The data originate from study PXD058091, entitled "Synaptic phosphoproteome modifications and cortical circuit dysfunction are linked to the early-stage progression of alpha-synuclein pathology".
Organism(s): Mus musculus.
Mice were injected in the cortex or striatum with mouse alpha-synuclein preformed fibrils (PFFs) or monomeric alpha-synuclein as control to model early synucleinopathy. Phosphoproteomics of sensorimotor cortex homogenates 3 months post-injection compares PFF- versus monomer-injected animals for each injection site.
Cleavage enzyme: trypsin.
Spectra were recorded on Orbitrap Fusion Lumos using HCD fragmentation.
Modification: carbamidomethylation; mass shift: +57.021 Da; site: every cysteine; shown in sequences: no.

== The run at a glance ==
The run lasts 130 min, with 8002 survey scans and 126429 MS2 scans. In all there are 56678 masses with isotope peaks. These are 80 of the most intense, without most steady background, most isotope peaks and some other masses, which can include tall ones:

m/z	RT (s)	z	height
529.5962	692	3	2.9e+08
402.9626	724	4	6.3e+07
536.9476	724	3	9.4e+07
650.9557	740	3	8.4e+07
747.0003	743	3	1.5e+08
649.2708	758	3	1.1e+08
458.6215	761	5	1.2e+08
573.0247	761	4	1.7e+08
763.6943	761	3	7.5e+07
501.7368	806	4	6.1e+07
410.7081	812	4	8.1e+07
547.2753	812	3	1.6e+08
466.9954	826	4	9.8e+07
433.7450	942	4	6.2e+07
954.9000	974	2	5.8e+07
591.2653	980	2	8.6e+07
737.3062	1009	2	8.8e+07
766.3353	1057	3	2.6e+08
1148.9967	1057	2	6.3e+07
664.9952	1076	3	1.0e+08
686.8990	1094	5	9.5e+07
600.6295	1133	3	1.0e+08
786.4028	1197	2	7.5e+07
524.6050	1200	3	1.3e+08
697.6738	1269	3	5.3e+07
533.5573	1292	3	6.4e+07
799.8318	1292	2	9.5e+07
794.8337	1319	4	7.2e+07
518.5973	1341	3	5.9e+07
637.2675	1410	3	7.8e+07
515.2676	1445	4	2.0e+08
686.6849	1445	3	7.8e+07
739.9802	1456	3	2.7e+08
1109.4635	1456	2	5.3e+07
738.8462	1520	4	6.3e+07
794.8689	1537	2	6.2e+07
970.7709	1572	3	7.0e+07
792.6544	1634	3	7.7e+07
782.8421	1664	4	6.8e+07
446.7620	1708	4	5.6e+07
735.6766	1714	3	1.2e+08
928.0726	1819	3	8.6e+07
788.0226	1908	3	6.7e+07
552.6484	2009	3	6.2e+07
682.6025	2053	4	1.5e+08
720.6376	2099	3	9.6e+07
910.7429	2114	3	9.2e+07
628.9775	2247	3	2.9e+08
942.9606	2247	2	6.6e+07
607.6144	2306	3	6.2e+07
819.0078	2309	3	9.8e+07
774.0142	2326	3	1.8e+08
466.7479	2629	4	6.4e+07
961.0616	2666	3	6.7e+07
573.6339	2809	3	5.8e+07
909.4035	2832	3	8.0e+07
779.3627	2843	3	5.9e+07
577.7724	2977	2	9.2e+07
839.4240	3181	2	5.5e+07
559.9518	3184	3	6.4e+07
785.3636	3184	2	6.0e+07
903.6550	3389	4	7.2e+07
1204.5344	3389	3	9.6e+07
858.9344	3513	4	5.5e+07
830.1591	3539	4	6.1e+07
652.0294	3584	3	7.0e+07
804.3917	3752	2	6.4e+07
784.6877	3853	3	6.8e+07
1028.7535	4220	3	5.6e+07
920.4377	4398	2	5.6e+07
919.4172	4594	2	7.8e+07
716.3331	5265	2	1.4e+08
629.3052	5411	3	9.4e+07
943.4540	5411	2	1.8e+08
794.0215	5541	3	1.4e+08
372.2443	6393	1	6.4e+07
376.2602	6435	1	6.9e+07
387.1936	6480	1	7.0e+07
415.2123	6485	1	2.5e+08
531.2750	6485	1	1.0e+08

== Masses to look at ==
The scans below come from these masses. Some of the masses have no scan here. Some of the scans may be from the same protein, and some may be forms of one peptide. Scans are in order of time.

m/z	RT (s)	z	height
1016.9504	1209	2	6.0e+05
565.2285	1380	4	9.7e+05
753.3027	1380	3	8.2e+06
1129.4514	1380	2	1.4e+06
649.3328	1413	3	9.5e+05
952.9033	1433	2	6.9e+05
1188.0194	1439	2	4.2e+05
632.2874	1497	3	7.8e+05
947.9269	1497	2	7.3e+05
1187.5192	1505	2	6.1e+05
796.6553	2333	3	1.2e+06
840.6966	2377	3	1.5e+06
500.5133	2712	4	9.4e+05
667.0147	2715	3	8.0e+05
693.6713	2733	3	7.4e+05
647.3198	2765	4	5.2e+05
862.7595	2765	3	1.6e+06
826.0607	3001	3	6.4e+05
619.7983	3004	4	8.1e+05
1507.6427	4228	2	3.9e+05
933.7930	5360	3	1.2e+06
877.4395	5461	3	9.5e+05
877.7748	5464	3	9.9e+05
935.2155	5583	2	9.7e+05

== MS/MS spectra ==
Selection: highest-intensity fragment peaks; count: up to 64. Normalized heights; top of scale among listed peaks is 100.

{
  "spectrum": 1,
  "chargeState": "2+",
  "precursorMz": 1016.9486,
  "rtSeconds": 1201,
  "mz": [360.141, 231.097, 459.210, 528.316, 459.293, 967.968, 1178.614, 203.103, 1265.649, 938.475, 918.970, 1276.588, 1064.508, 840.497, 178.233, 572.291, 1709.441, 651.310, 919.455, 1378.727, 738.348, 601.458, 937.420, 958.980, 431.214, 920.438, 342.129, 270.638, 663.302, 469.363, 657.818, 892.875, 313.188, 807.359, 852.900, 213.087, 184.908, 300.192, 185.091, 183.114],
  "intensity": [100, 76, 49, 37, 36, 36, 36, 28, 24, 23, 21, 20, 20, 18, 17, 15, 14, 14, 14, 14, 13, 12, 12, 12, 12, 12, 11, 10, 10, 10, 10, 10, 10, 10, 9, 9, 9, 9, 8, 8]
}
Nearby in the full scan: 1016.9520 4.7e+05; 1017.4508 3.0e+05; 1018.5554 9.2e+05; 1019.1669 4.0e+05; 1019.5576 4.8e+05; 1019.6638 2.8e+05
Assigned peaks:
459.293,y(4)
938.475,y(8)
231.097,b(2) +TE
360.141,b(3) +E
459.210,b(4) +V
572.291,b(5) +L
528.316,y(5)-98
840.497,y(8)-98
1064.508,y(10)-98
1276.588,y(12)-98
213.087,b(2)-18
342.129,b(3)-18
203.103,a(2)
431.214,a(4)
967.968,p-98^2
185.091,int SP
300.192,int VLS
313.188,int PSK
ID: TEEVLSPDGS[+79.9663]PSKS[+79.9663]PSKK (0.95)

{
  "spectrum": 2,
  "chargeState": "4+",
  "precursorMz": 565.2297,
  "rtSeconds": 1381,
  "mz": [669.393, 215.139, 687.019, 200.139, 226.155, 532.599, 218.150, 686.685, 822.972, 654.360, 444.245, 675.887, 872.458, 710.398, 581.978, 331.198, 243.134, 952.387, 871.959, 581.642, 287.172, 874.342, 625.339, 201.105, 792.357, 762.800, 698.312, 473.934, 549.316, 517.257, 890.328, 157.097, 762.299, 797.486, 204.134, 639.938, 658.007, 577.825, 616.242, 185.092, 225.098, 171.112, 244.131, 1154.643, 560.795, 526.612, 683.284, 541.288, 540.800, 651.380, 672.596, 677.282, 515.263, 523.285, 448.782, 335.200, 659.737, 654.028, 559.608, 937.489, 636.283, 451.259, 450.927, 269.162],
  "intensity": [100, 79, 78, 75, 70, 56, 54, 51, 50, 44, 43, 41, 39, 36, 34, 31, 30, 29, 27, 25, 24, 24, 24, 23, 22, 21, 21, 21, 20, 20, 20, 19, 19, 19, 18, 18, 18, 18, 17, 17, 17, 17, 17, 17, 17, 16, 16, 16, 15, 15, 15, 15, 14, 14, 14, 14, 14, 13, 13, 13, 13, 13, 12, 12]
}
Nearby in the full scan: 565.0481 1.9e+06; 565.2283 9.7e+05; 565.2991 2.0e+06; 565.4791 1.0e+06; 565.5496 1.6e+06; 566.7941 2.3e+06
Assigned peaks:
331.198,y(3) +PSK
890.328,y(8)
659.737,y(11)^2 +MHC
672.596,y(18)^3
243.134,b(2) +LE
157.097,y(3)-18^2
792.357,y(8)-98
952.387,y(9)-98
762.299,y(14)-98^2
874.342,y(16)-98^2
215.139,a(2)
762.800,y(14)-98^2 13C
ID: LEAVSHTSDMHCGYGDS[+79.9663]PSK (0.85); alternatively another sequence or form (0.15)

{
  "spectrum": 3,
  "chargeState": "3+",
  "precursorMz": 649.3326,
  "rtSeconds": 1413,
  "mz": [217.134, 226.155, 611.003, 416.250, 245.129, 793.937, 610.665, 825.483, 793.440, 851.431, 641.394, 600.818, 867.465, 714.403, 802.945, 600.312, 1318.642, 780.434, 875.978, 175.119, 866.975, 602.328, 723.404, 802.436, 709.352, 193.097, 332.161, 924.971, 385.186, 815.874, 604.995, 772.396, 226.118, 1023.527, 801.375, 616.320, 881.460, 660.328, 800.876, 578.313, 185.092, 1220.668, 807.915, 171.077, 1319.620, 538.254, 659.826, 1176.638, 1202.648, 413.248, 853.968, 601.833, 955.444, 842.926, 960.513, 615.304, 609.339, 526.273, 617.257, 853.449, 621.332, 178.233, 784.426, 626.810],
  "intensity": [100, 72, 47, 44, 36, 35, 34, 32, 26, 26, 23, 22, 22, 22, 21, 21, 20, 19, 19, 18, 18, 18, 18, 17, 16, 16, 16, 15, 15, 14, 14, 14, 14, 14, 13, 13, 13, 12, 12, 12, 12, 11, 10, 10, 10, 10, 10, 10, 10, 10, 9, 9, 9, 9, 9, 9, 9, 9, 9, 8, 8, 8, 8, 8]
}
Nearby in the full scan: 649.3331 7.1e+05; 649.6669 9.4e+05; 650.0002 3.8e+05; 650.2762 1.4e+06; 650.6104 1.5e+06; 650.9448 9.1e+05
Assigned peaks:
416.250,y(4)
641.394,y(6) +PK
825.483,y(8) +PS
413.248,y(8)^2
1318.642,y(12)
659.826,y(12)^2
772.396,y(14)^2 +PK
807.915,y(15)^2 +A
851.431,y(16)^2 +S
924.971,y(17)^2 +F
245.129,b(2) +PF
332.161,b(3) +S
853.449,b(8)
1220.668,y(12)-98
723.404,y(14)-98^2
802.436,y(16)-98^2
842.926,y(16)-17^2
875.978,y(17)-98^2
385.186,b(4)-18
1023.527,b(10)-98
217.134,a(2)
185.092,int PS
226.118,int PQ
226.155,int PK
660.328,y(12)^2 13C
ID: PFSAPKPQTS[+79.9663]PSPKPATK (0.80); alternatively PFSAPKPQT[+79.9663]SPSPKPATK (0.20)

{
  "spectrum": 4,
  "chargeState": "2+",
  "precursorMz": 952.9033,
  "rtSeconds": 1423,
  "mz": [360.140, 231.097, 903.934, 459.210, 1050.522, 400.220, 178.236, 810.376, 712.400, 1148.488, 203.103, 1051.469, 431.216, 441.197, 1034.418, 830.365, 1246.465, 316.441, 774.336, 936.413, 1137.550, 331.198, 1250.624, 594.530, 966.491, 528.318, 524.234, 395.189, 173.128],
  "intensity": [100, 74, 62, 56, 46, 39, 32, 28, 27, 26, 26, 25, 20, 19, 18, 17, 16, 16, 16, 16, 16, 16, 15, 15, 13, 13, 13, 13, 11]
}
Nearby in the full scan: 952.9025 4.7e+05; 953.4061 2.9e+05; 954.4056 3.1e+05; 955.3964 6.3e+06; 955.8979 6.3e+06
Relative to scan 1, the neutral mass is about 128.09 Da lighter. Recurring here: scan 1's b(2), b(3) and b(4). Shifted by that mass: that scan's y(4) to 331.198 (y(3) here), y(8) to 810.376 (y(7) here).
Assigned peaks:
331.198,y(3) +PSK
810.376,y(7)
1246.465,y(11)
231.097,b(2) +TE
360.140,b(3) +E
459.210,b(4) +V
400.220,y(4)-98
528.318,y(5)-98
712.400,y(7)-98
936.413,y(9)-98
1148.488,y(11)-98
441.197,b(4)-18
203.103,a(2)
431.216,a(4)
ID: TEEVLSPDGS[+79.9663]PSKS[+79.9663]PSK (0.95)

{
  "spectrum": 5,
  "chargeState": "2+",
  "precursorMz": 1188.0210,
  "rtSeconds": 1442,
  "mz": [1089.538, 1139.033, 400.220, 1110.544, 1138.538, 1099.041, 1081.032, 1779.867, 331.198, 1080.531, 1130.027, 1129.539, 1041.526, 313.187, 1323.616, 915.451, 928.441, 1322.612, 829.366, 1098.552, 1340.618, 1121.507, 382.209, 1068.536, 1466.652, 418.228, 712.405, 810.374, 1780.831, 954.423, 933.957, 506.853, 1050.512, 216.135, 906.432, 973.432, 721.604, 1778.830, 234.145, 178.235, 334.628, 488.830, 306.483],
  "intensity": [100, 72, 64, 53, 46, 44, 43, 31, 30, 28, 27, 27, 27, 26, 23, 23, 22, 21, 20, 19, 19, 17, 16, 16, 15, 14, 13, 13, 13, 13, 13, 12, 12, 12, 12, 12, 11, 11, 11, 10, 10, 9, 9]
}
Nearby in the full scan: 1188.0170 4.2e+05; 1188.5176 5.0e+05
Assigned peaks:
234.145,y(2) +SK
331.198,y(3) +P
810.374,y(7)
954.423,y(9) +GS
829.366,b(7)
928.441,b(8) +V
1041.526,b(9) +L
216.135,y(2)-18
313.187,y(3)-18
400.220,y(4)-98
712.405,y(7)-98
1068.536,y(11)-98
1110.544,b(10)-98
1322.612,b(12)-98
1466.652,b(14)-98
1778.830,b(17)-98
973.432,b(18)-98^2
1138.538,p-98^2
1139.033,p-98^2 13C
1323.616,b(12)-98 13C
ID: SPERTEEVLS[+79.9663]PDGSPSKS[+79.9663]PSK with an M+1 precursor (0.75); alternatively SPERTEEVLS[+79.9663]PDGSPS[+79.9663]KSPSK with an M+1 precursor (0.10); alternatively another sequence or form (0.15)

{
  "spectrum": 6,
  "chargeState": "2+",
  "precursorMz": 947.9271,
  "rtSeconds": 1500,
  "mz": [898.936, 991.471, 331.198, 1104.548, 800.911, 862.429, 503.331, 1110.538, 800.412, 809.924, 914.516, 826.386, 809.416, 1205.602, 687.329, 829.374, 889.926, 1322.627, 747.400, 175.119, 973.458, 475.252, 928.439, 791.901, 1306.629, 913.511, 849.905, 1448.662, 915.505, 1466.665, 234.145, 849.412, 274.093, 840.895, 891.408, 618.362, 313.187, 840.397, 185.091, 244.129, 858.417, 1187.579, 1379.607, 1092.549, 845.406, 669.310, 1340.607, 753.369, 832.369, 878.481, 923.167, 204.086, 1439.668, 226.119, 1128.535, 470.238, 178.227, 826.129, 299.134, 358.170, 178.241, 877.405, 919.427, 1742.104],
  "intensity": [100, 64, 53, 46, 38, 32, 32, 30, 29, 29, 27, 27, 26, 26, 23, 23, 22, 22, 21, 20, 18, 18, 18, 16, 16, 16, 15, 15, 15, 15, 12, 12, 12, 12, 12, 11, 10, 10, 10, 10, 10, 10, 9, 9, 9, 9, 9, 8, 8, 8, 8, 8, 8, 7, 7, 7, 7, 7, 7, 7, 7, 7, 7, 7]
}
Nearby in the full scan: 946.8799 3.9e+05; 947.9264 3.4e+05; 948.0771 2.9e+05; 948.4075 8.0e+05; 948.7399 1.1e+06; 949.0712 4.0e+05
Assigned peaks:
234.145,y(2) +SK
331.198,y(3) +P
475.252,y(5) +GS
687.329,y(7) +PD
185.091,b(2) +SP
470.238,b(4) +ER
829.374,b(7) +TEE
928.439,b(8) +V
313.187,y(3)-18
669.310,y(7)-18
1110.538,b(10)-98
1322.627,b(12)-98
1466.665,b(14)-98
898.936,p-98^2
ID: SPERTEEVLS[+79.9663]PDGSPSK (0.99)

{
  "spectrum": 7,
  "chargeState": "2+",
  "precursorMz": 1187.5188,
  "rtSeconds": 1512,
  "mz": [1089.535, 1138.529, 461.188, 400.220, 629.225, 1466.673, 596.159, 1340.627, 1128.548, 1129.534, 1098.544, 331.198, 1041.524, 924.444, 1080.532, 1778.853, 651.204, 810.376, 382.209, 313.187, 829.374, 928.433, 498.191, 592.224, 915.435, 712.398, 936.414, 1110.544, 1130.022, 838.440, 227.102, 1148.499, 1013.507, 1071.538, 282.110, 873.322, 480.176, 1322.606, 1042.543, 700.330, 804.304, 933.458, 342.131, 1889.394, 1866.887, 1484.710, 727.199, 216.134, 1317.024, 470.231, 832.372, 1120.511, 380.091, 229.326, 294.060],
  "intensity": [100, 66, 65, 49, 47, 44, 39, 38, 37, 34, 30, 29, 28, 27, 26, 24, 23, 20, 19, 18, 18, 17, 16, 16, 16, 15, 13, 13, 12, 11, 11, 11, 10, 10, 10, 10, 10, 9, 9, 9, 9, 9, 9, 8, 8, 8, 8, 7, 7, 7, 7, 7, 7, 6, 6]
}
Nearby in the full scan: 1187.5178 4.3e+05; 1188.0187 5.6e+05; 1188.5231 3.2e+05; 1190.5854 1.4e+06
Compared with scan 4, the neutral mass is about 469.23 Da heavier. The peaks in common include that scan's y(3) and y(7). Shifted by that mass: scan 4's b(2) to 700.330 (b(6) here), b(3) to 829.374 (b(7) here), b(4) to 928.433 (b(8) here).
Assigned peaks:
331.198,y(3) +PSK
498.191,y(4) +S[+79.9663]
810.376,y(7) +PSK
470.231,b(4)
700.330,b(6) +TE
829.374,b(7) +E
928.433,b(8) +V
1041.524,b(9) +L
1128.548,b(10) +S
1340.627,b(12) +PD
216.134,y(2)-18
313.187,y(3)-18
400.220,y(4)-98
480.176,y(4)-18
712.398,y(7)-98
936.414,y(9)-98
1148.499,y(11)-98
1110.544,b(10)-18
1322.606,b(12)-18
1466.673,b(14)-98
1778.853,b(17)-98
1138.529,p-98^2
227.102,int PE
ID: SPERTEEVLSPDGS[+79.9663]PSKS[+79.9663]PSK (0.70); alternatively SPERTEEVLSPDGS[+79.9663]PSKSPS[+79.9663]K (0.30)

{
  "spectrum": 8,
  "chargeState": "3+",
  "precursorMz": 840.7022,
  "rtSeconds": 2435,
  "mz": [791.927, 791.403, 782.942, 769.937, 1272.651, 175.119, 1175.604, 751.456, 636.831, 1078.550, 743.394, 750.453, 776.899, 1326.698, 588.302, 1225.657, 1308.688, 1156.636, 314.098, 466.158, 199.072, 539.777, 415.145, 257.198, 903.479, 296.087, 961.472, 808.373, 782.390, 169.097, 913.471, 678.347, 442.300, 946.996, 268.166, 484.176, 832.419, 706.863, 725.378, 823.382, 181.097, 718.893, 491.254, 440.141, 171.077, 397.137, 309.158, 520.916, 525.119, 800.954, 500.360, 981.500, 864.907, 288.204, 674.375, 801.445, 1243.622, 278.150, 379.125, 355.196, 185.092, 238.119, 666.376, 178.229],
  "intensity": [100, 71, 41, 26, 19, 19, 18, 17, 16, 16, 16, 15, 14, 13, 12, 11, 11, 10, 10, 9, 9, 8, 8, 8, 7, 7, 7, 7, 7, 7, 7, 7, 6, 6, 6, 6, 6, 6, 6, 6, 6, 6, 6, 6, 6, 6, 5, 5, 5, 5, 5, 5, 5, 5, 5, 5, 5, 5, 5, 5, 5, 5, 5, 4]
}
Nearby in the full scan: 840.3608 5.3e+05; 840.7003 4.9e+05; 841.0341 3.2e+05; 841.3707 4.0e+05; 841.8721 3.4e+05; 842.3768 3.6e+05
Assigned peaks:
175.119,y(1) +R
666.376,y(5)
981.500,y(8) +PSM
491.254,y(8)^2
1078.550,y(9) +P
539.777,y(9)^2
1175.604,y(10) +P
588.302,y(10)^2
1272.651,y(11) +P
636.831,y(11)^2
678.347,y(12)-98^2
199.072,b(2)-98
314.098,b(3)-98
415.145,b(4)-98
268.166,int PAV
355.196,int SPAV
ID: [+42.0106]-S[+79.9663]SDTSPAVVTT[+79.9663]PPPPSMPHKER (0.25); alternatively [+42.0106]-SS[+79.9663]DTSPAVVTT[+79.9663]PPPPSMPHKER (0.20); alternatively [+42.0106]-SSDTS[+79.9663]PAVVTT[+79.9663]PPPPSMPHKER (0.10); alternatively [+42.0106]-S[+79.9663]SDTS[+79.9663]PAVVTTPPPPSMPHKER (0.10); alternatively another sequence or form (0.35)

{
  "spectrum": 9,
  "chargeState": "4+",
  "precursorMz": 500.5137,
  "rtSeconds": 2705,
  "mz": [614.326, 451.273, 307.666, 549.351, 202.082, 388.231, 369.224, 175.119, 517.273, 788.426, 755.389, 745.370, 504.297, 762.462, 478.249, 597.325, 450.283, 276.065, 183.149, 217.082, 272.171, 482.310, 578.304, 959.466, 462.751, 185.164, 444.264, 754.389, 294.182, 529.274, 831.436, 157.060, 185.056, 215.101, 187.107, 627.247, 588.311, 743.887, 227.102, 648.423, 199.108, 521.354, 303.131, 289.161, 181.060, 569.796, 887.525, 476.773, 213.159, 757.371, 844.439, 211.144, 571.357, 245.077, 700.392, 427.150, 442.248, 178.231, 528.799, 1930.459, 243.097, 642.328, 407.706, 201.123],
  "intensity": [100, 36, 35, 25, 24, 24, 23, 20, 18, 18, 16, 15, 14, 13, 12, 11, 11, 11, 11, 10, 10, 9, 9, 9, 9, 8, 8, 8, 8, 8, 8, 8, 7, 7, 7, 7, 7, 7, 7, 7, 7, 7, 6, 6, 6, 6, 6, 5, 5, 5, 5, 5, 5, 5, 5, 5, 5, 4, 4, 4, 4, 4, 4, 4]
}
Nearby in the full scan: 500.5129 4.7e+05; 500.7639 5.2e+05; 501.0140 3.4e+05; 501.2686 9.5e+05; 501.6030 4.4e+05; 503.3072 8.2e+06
Assigned peaks:
175.119,y(1) +R
289.161,y(2) +N
388.231,y(3) +V
517.273,y(4) +E
614.326,y(5) +P
307.666,y(5)^2
745.370,y(6) +M
844.439,y(7) +V
959.466,y(8) +D
743.887,y(13)^2
202.082,b(2) +SN
303.131,b(3) +T
578.304,b(11)^2
185.056,b(2)-17
569.796,b(11)-17^2
183.149,int PI-28
187.107,int VD-28
199.108,int TP
211.144,int PI
215.101,int VD
227.102,int PE
ID: SNTPIKVDGKDVMPEVNR (0.99)

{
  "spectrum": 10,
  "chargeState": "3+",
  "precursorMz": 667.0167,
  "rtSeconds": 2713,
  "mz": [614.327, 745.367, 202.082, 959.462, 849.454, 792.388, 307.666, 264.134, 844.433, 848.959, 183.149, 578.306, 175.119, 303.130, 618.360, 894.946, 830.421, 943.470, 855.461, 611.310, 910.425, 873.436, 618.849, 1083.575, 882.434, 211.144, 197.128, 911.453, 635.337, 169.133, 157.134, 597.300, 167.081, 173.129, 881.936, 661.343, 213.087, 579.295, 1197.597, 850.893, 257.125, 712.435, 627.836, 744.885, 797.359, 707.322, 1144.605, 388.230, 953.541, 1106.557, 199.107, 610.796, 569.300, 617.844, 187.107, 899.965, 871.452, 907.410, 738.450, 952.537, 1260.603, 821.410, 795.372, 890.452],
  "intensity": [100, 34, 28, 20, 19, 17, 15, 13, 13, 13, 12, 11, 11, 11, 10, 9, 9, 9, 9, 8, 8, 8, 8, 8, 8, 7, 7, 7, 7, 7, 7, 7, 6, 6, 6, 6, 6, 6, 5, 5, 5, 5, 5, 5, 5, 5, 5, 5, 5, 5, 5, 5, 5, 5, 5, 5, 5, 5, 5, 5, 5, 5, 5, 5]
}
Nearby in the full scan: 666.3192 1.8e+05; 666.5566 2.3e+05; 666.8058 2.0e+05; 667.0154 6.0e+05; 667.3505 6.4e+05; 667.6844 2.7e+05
Same neutral mass as scan 9, in a different charge state and at about the same time. Shared peaks include that scan's b(11)^2, y(1), y(3), y(5), y(5)^2, y(6), y(7) and y(8).
Assigned peaks:
175.119,y(1) +R
388.230,y(3) +VN
614.327,y(5) +PE
307.666,y(5)^2
745.367,y(6) +M
844.433,y(7) +V
959.462,y(8) +D
848.959,y(15)^2
202.082,b(2) +SN
303.130,b(3) +T
855.461,b(8)
578.306,b(11)^2 +GKD
627.836,b(12)^2 +V
597.300,y(5)-17
569.300,b(11)-18^2
661.343,p-17^3
183.149,int PI-28
199.107,int TP
211.144,int PI
849.454,y(15)^2 13C
ID: SNTPIKVDGKDVMPEVNR (0.99)

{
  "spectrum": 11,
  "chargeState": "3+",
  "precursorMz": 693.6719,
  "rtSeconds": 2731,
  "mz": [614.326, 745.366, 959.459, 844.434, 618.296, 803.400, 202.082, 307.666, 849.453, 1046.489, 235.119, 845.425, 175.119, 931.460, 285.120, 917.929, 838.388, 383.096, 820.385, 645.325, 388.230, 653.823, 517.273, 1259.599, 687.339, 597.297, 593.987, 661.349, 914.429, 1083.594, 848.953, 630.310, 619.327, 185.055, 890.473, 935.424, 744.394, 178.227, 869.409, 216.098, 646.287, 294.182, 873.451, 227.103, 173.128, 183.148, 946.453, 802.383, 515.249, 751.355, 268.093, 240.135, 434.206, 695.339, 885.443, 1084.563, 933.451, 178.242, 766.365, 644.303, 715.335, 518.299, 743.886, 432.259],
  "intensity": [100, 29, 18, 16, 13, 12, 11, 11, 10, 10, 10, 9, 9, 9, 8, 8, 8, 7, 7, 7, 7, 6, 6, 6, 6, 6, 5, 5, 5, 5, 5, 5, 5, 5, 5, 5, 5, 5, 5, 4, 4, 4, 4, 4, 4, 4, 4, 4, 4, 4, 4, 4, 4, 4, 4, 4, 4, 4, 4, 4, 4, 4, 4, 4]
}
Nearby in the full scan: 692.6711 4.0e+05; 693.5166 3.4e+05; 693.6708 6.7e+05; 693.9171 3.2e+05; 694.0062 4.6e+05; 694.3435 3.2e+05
Against scan 10, the neutral mass is about 79.97 Da heavier. The peaks in common include that scan's y(1), y(3), y(5), y(5)^2, y(6), y(7), y(8) and y(15)^2. Moved by the same mass: that scan's b(3) to 383.096, b(8) to 935.424.
Assigned peaks:
175.119,y(1) +R
388.230,y(3) +VN
517.273,y(4) +E
614.326,y(5) +P
307.666,y(5)^2
745.366,y(6) +M
844.434,y(7) +V
959.459,y(8) +D
1259.599,y(11) +DGK
630.310,y(11)^2
743.886,y(13)^2 +KV
848.953,y(15)^2 +PI
202.082,b(2) +SN
383.096,b(3) +T[+79.9663]
935.424,b(8)
597.297,y(5)-17
890.473,y(16)-98^2
185.055,b(2)-17
285.120,b(3)-98
802.383,b(7)-18
227.103,int PE
744.394,y(13)^2 13C
849.453,y(15)^2 13C
ID: SNT[+79.9663]PIKVDGKDVMPEVNR (0.99)

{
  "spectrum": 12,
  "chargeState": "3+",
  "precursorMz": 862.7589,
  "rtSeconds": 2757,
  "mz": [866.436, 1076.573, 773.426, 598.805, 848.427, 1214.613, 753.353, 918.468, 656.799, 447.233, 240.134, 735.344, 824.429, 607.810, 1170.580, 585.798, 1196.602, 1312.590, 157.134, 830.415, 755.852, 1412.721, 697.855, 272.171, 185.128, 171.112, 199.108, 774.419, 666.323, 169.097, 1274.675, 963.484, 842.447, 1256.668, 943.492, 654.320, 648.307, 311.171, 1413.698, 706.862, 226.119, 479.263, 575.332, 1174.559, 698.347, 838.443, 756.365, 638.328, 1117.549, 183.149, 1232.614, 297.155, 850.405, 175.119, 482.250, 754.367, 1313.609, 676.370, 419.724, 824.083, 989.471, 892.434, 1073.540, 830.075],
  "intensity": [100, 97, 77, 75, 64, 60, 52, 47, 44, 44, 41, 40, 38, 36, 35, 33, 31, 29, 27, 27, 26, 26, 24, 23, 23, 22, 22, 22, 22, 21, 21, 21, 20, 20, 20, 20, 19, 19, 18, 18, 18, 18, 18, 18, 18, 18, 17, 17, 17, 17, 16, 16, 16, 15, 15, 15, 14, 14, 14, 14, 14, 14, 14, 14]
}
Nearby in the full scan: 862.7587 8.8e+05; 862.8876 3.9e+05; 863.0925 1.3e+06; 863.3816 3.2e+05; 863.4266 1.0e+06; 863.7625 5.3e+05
Assigned peaks:
175.119,y(1) +R
447.233,y(4) +GNT
575.332,y(5) +K
676.370,y(6) +T
773.426,y(7) +P
1312.590,y(12)
656.799,y(12)^2
755.852,y(14)^2 +PT
185.128,b(2) +AL
666.323,b(6)
753.353,b(7) +S
866.436,b(8) +L
963.484,b(9) +P
482.250,b(9)^2
1076.573,b(10) +L
1274.675,b(12) +PT
842.447,y(8)-98
943.492,y(9)-98
1117.549,y(11)-98
1214.613,y(12)-98
607.810,y(12)-98^2
1412.721,y(14)-98
706.862,y(14)-98^2
648.307,b(6)-18
735.344,b(7)-18
848.427,b(8)-18
1256.668,b(12)-18
157.134,a(2)
638.328,a(6)
838.443,a(8)
171.112,int PT-28
199.108,int PT
ID: ALEQSHSLPLPTPSSTS[+79.9663]PTKGNTR (0.98)

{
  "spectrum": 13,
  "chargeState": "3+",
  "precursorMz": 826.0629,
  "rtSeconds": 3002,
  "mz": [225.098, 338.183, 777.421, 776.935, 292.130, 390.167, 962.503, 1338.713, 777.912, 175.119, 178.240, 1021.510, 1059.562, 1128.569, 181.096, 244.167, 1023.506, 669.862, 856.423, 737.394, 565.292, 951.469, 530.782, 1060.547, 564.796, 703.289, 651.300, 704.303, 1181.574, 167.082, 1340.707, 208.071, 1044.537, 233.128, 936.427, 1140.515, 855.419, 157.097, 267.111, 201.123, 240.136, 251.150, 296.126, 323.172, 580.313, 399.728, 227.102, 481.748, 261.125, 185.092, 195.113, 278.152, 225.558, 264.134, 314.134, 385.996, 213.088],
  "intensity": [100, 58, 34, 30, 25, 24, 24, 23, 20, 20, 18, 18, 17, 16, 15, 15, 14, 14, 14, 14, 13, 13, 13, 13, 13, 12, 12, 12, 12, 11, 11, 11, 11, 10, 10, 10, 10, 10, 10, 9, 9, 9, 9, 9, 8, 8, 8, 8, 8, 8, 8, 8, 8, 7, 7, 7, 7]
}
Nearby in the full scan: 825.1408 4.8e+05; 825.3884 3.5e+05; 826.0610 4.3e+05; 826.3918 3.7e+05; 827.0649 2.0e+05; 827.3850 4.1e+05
Assigned peaks:
737.394,y(7)
962.503,y(9) +PQ
481.748,y(9)^2
1059.562,y(10) +P
225.098,b(2) +SH
338.183,b(3) +I
651.300,b(6) +PSE
1128.569,y(11)-98
564.796,y(11)-98^2
1338.713,y(13)-98
669.862,y(13)-98^2
296.126,int PSE-18
314.134,int PSE
323.172,int PPQ
390.167,int EPY
703.289,int PSEPYE
ID: SHIPSEPYEPIS[+79.9663]PPQGPAVHEK (0.90)

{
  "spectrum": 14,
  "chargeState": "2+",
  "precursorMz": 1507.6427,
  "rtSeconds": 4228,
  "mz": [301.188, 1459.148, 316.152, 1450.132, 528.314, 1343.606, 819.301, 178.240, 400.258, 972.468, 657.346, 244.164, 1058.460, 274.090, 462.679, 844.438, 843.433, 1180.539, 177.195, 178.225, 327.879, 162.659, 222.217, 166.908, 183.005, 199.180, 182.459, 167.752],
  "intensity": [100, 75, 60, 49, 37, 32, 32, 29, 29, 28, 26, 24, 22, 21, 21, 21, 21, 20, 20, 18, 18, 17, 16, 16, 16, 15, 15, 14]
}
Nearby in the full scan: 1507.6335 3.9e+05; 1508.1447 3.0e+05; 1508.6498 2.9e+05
Assigned peaks:
244.164,y(2) +PK
301.188,y(3) +G
400.258,y(4) +V
528.314,y(5) +Q
657.346,y(6) +E
843.433,y(7) +W
972.468,y(8) +E
316.152,b(3) +SDL
844.438,y(7) 13C
ID: SDLIEDEELEDTGKGS[+79.9663]EDEWEQVGPK (0.65); alternatively SDLIEDEELEDT[+79.9663]GKGSEDEWEQVGPK (0.20)

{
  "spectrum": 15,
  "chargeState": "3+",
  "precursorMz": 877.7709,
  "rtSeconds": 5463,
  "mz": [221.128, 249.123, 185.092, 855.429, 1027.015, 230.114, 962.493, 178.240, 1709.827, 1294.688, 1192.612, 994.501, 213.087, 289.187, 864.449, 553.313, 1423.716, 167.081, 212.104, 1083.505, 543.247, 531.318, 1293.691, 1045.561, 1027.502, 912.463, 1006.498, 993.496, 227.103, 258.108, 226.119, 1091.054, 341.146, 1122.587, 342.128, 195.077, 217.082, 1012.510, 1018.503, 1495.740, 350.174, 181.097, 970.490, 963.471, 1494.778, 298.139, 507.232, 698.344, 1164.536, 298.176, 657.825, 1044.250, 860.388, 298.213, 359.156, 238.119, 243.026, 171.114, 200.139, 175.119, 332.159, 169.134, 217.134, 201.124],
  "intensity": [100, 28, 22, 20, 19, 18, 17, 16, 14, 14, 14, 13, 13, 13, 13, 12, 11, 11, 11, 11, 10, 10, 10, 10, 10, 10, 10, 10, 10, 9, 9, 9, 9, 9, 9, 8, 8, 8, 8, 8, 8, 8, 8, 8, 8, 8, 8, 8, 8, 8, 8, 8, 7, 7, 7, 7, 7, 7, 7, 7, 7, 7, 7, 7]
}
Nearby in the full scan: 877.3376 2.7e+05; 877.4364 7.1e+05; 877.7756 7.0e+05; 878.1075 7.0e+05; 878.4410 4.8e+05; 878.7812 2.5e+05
Assigned peaks: no ion series assigned
ID: none found

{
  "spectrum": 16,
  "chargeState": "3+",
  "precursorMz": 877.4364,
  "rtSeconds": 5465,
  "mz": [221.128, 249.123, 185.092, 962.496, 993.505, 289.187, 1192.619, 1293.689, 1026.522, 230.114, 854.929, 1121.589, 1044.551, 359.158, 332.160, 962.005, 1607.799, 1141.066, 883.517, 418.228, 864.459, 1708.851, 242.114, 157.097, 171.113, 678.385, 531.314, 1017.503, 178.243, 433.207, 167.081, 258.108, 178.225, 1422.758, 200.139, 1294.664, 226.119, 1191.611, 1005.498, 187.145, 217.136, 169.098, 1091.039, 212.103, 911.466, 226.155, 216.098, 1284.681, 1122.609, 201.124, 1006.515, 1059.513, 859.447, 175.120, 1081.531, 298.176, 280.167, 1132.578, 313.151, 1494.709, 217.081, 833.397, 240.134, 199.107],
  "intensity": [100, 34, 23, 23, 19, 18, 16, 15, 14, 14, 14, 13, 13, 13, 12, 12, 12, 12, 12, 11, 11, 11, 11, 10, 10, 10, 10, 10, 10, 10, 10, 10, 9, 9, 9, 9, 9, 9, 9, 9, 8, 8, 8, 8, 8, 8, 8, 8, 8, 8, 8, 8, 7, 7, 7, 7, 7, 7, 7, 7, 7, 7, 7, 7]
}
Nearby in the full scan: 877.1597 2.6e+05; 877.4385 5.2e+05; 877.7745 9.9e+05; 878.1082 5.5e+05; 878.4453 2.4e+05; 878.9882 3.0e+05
Assigned peaks:
289.187,y(3) +AAK
418.228,y(4) +E
531.314,y(5) +L
678.385,y(6) +F
864.459,y(7) +W
993.505,y(8) +E
1121.589,y(9) +K
1192.619,y(10) +A
1293.689,y(11) +T
1607.799,y(14) +NAE
1708.851,y(15) +T
854.929,y(15)^2
911.466,y(16)^2 +I
962.005,y(17)^2 +T
1026.522,y(18)^2 +E
1141.066,y(20)^2 +TQ
1191.611,y(21)^2 +T
249.123,b(2) +TF
200.139,y(2)-18
201.124,y(2)-17
1017.503,y(18)-18^2
1081.531,y(19)-18^2
1132.578,y(20)-17^2
332.160,b(3)-18
433.207,b(4)-18
1005.498,b(9)-18
221.128,a(2)
212.103,int TQ-18
216.098,int TN
230.114,int TQ
258.108,int QE
359.158,int TQE
ID: TFTTQETITNAETAKEWFLEAAK (0.99)

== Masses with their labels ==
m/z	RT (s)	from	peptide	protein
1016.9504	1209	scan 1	TEEVLSPDGS[+79.9663]PSKS[+79.9663]PSKK	Add3
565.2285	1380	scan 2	LEAVSHTSDMHCGYGDS[+79.9663]PSK	Cap1
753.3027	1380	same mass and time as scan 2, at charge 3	LEAVSHTSDMHCGYGDS[+79.9663]PSK	Cap1
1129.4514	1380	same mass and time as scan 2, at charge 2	LEAVSHTSDMHCGYGDS[+79.9663]PSK	Cap1
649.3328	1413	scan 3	PFSAPKPQTS[+79.9663]PSPKPATK (site uncertain)	Cap1
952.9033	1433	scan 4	TEEVLSPDGS[+79.9663]PSKS[+79.9663]PSK	Add3
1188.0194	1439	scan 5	SPERTEEVLS[+79.9663]PDGSPSKS[+79.9663]PSK with an M+1 precursor (site uncertain)	Add3
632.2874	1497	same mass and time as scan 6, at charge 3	SPERTEEVLS[+79.9663]PDGSPSK	Add3
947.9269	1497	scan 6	SPERTEEVLS[+79.9663]PDGSPSK	Add3
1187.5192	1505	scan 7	SPERTEEVLSPDGS[+79.9663]PSKS[+79.9663]PSK (site uncertain)	Add3
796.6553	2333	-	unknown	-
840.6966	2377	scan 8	[+42.0106]-S[+79.9663]SDTSPAVVTT[+79.9663]PPPPSMPHKER (only a guess)	Add3, if the peptide is right
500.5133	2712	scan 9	SNTPIKVDGKDVMPEVNR	Gpi
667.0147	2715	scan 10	SNTPIKVDGKDVMPEVNR	Gpi
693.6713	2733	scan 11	SNT[+79.9663]PIKVDGKDVMPEVNR	Gpi
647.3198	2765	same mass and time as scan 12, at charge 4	ALEQSHSLPLPTPSSTS[+79.9663]PTKGNTR	Mcf2l
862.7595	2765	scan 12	ALEQSHSLPLPTPSSTS[+79.9663]PTKGNTR	Mcf2l
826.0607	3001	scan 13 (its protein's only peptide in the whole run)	SHIPSEPYEPIS[+79.9663]PPQGPAVHEK	Ncor1 (rests on one peptide)
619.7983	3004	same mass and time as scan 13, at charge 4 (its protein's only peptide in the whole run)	SHIPSEPYEPIS[+79.9663]PPQGPAVHEK	Ncor1 (rests on one peptide)
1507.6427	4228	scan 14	SDLIEDEELEDTGKGS[+79.9663]EDEWEQVGPK (site uncertain)	Usp10
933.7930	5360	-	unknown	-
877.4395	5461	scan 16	TFTTQETITNAETAKEWFLEAAK	Gpi
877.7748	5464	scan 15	unknown	-
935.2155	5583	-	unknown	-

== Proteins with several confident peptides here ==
- Scans 1, 4, 5, 6 and 7: 4 peptides of Gamma-adducin (Add3, Q9QYB5). These scans cover residues 664-685 of its 706 residues. Scan 8 may belong here too.
- Scans 2 and 3: 2 peptides of Adenylyl cyclase-associated protein 1 (Cap1, P40124). These scans cover residues 18-37 and 298-315 of its 474 residues.
- Scans 9, 10, 11 and 16: 2 peptides of Glucose-6-phosphate isomerase (Gpi, P06745). These scans cover residues 107-124 and 212-234 of its 558 residues.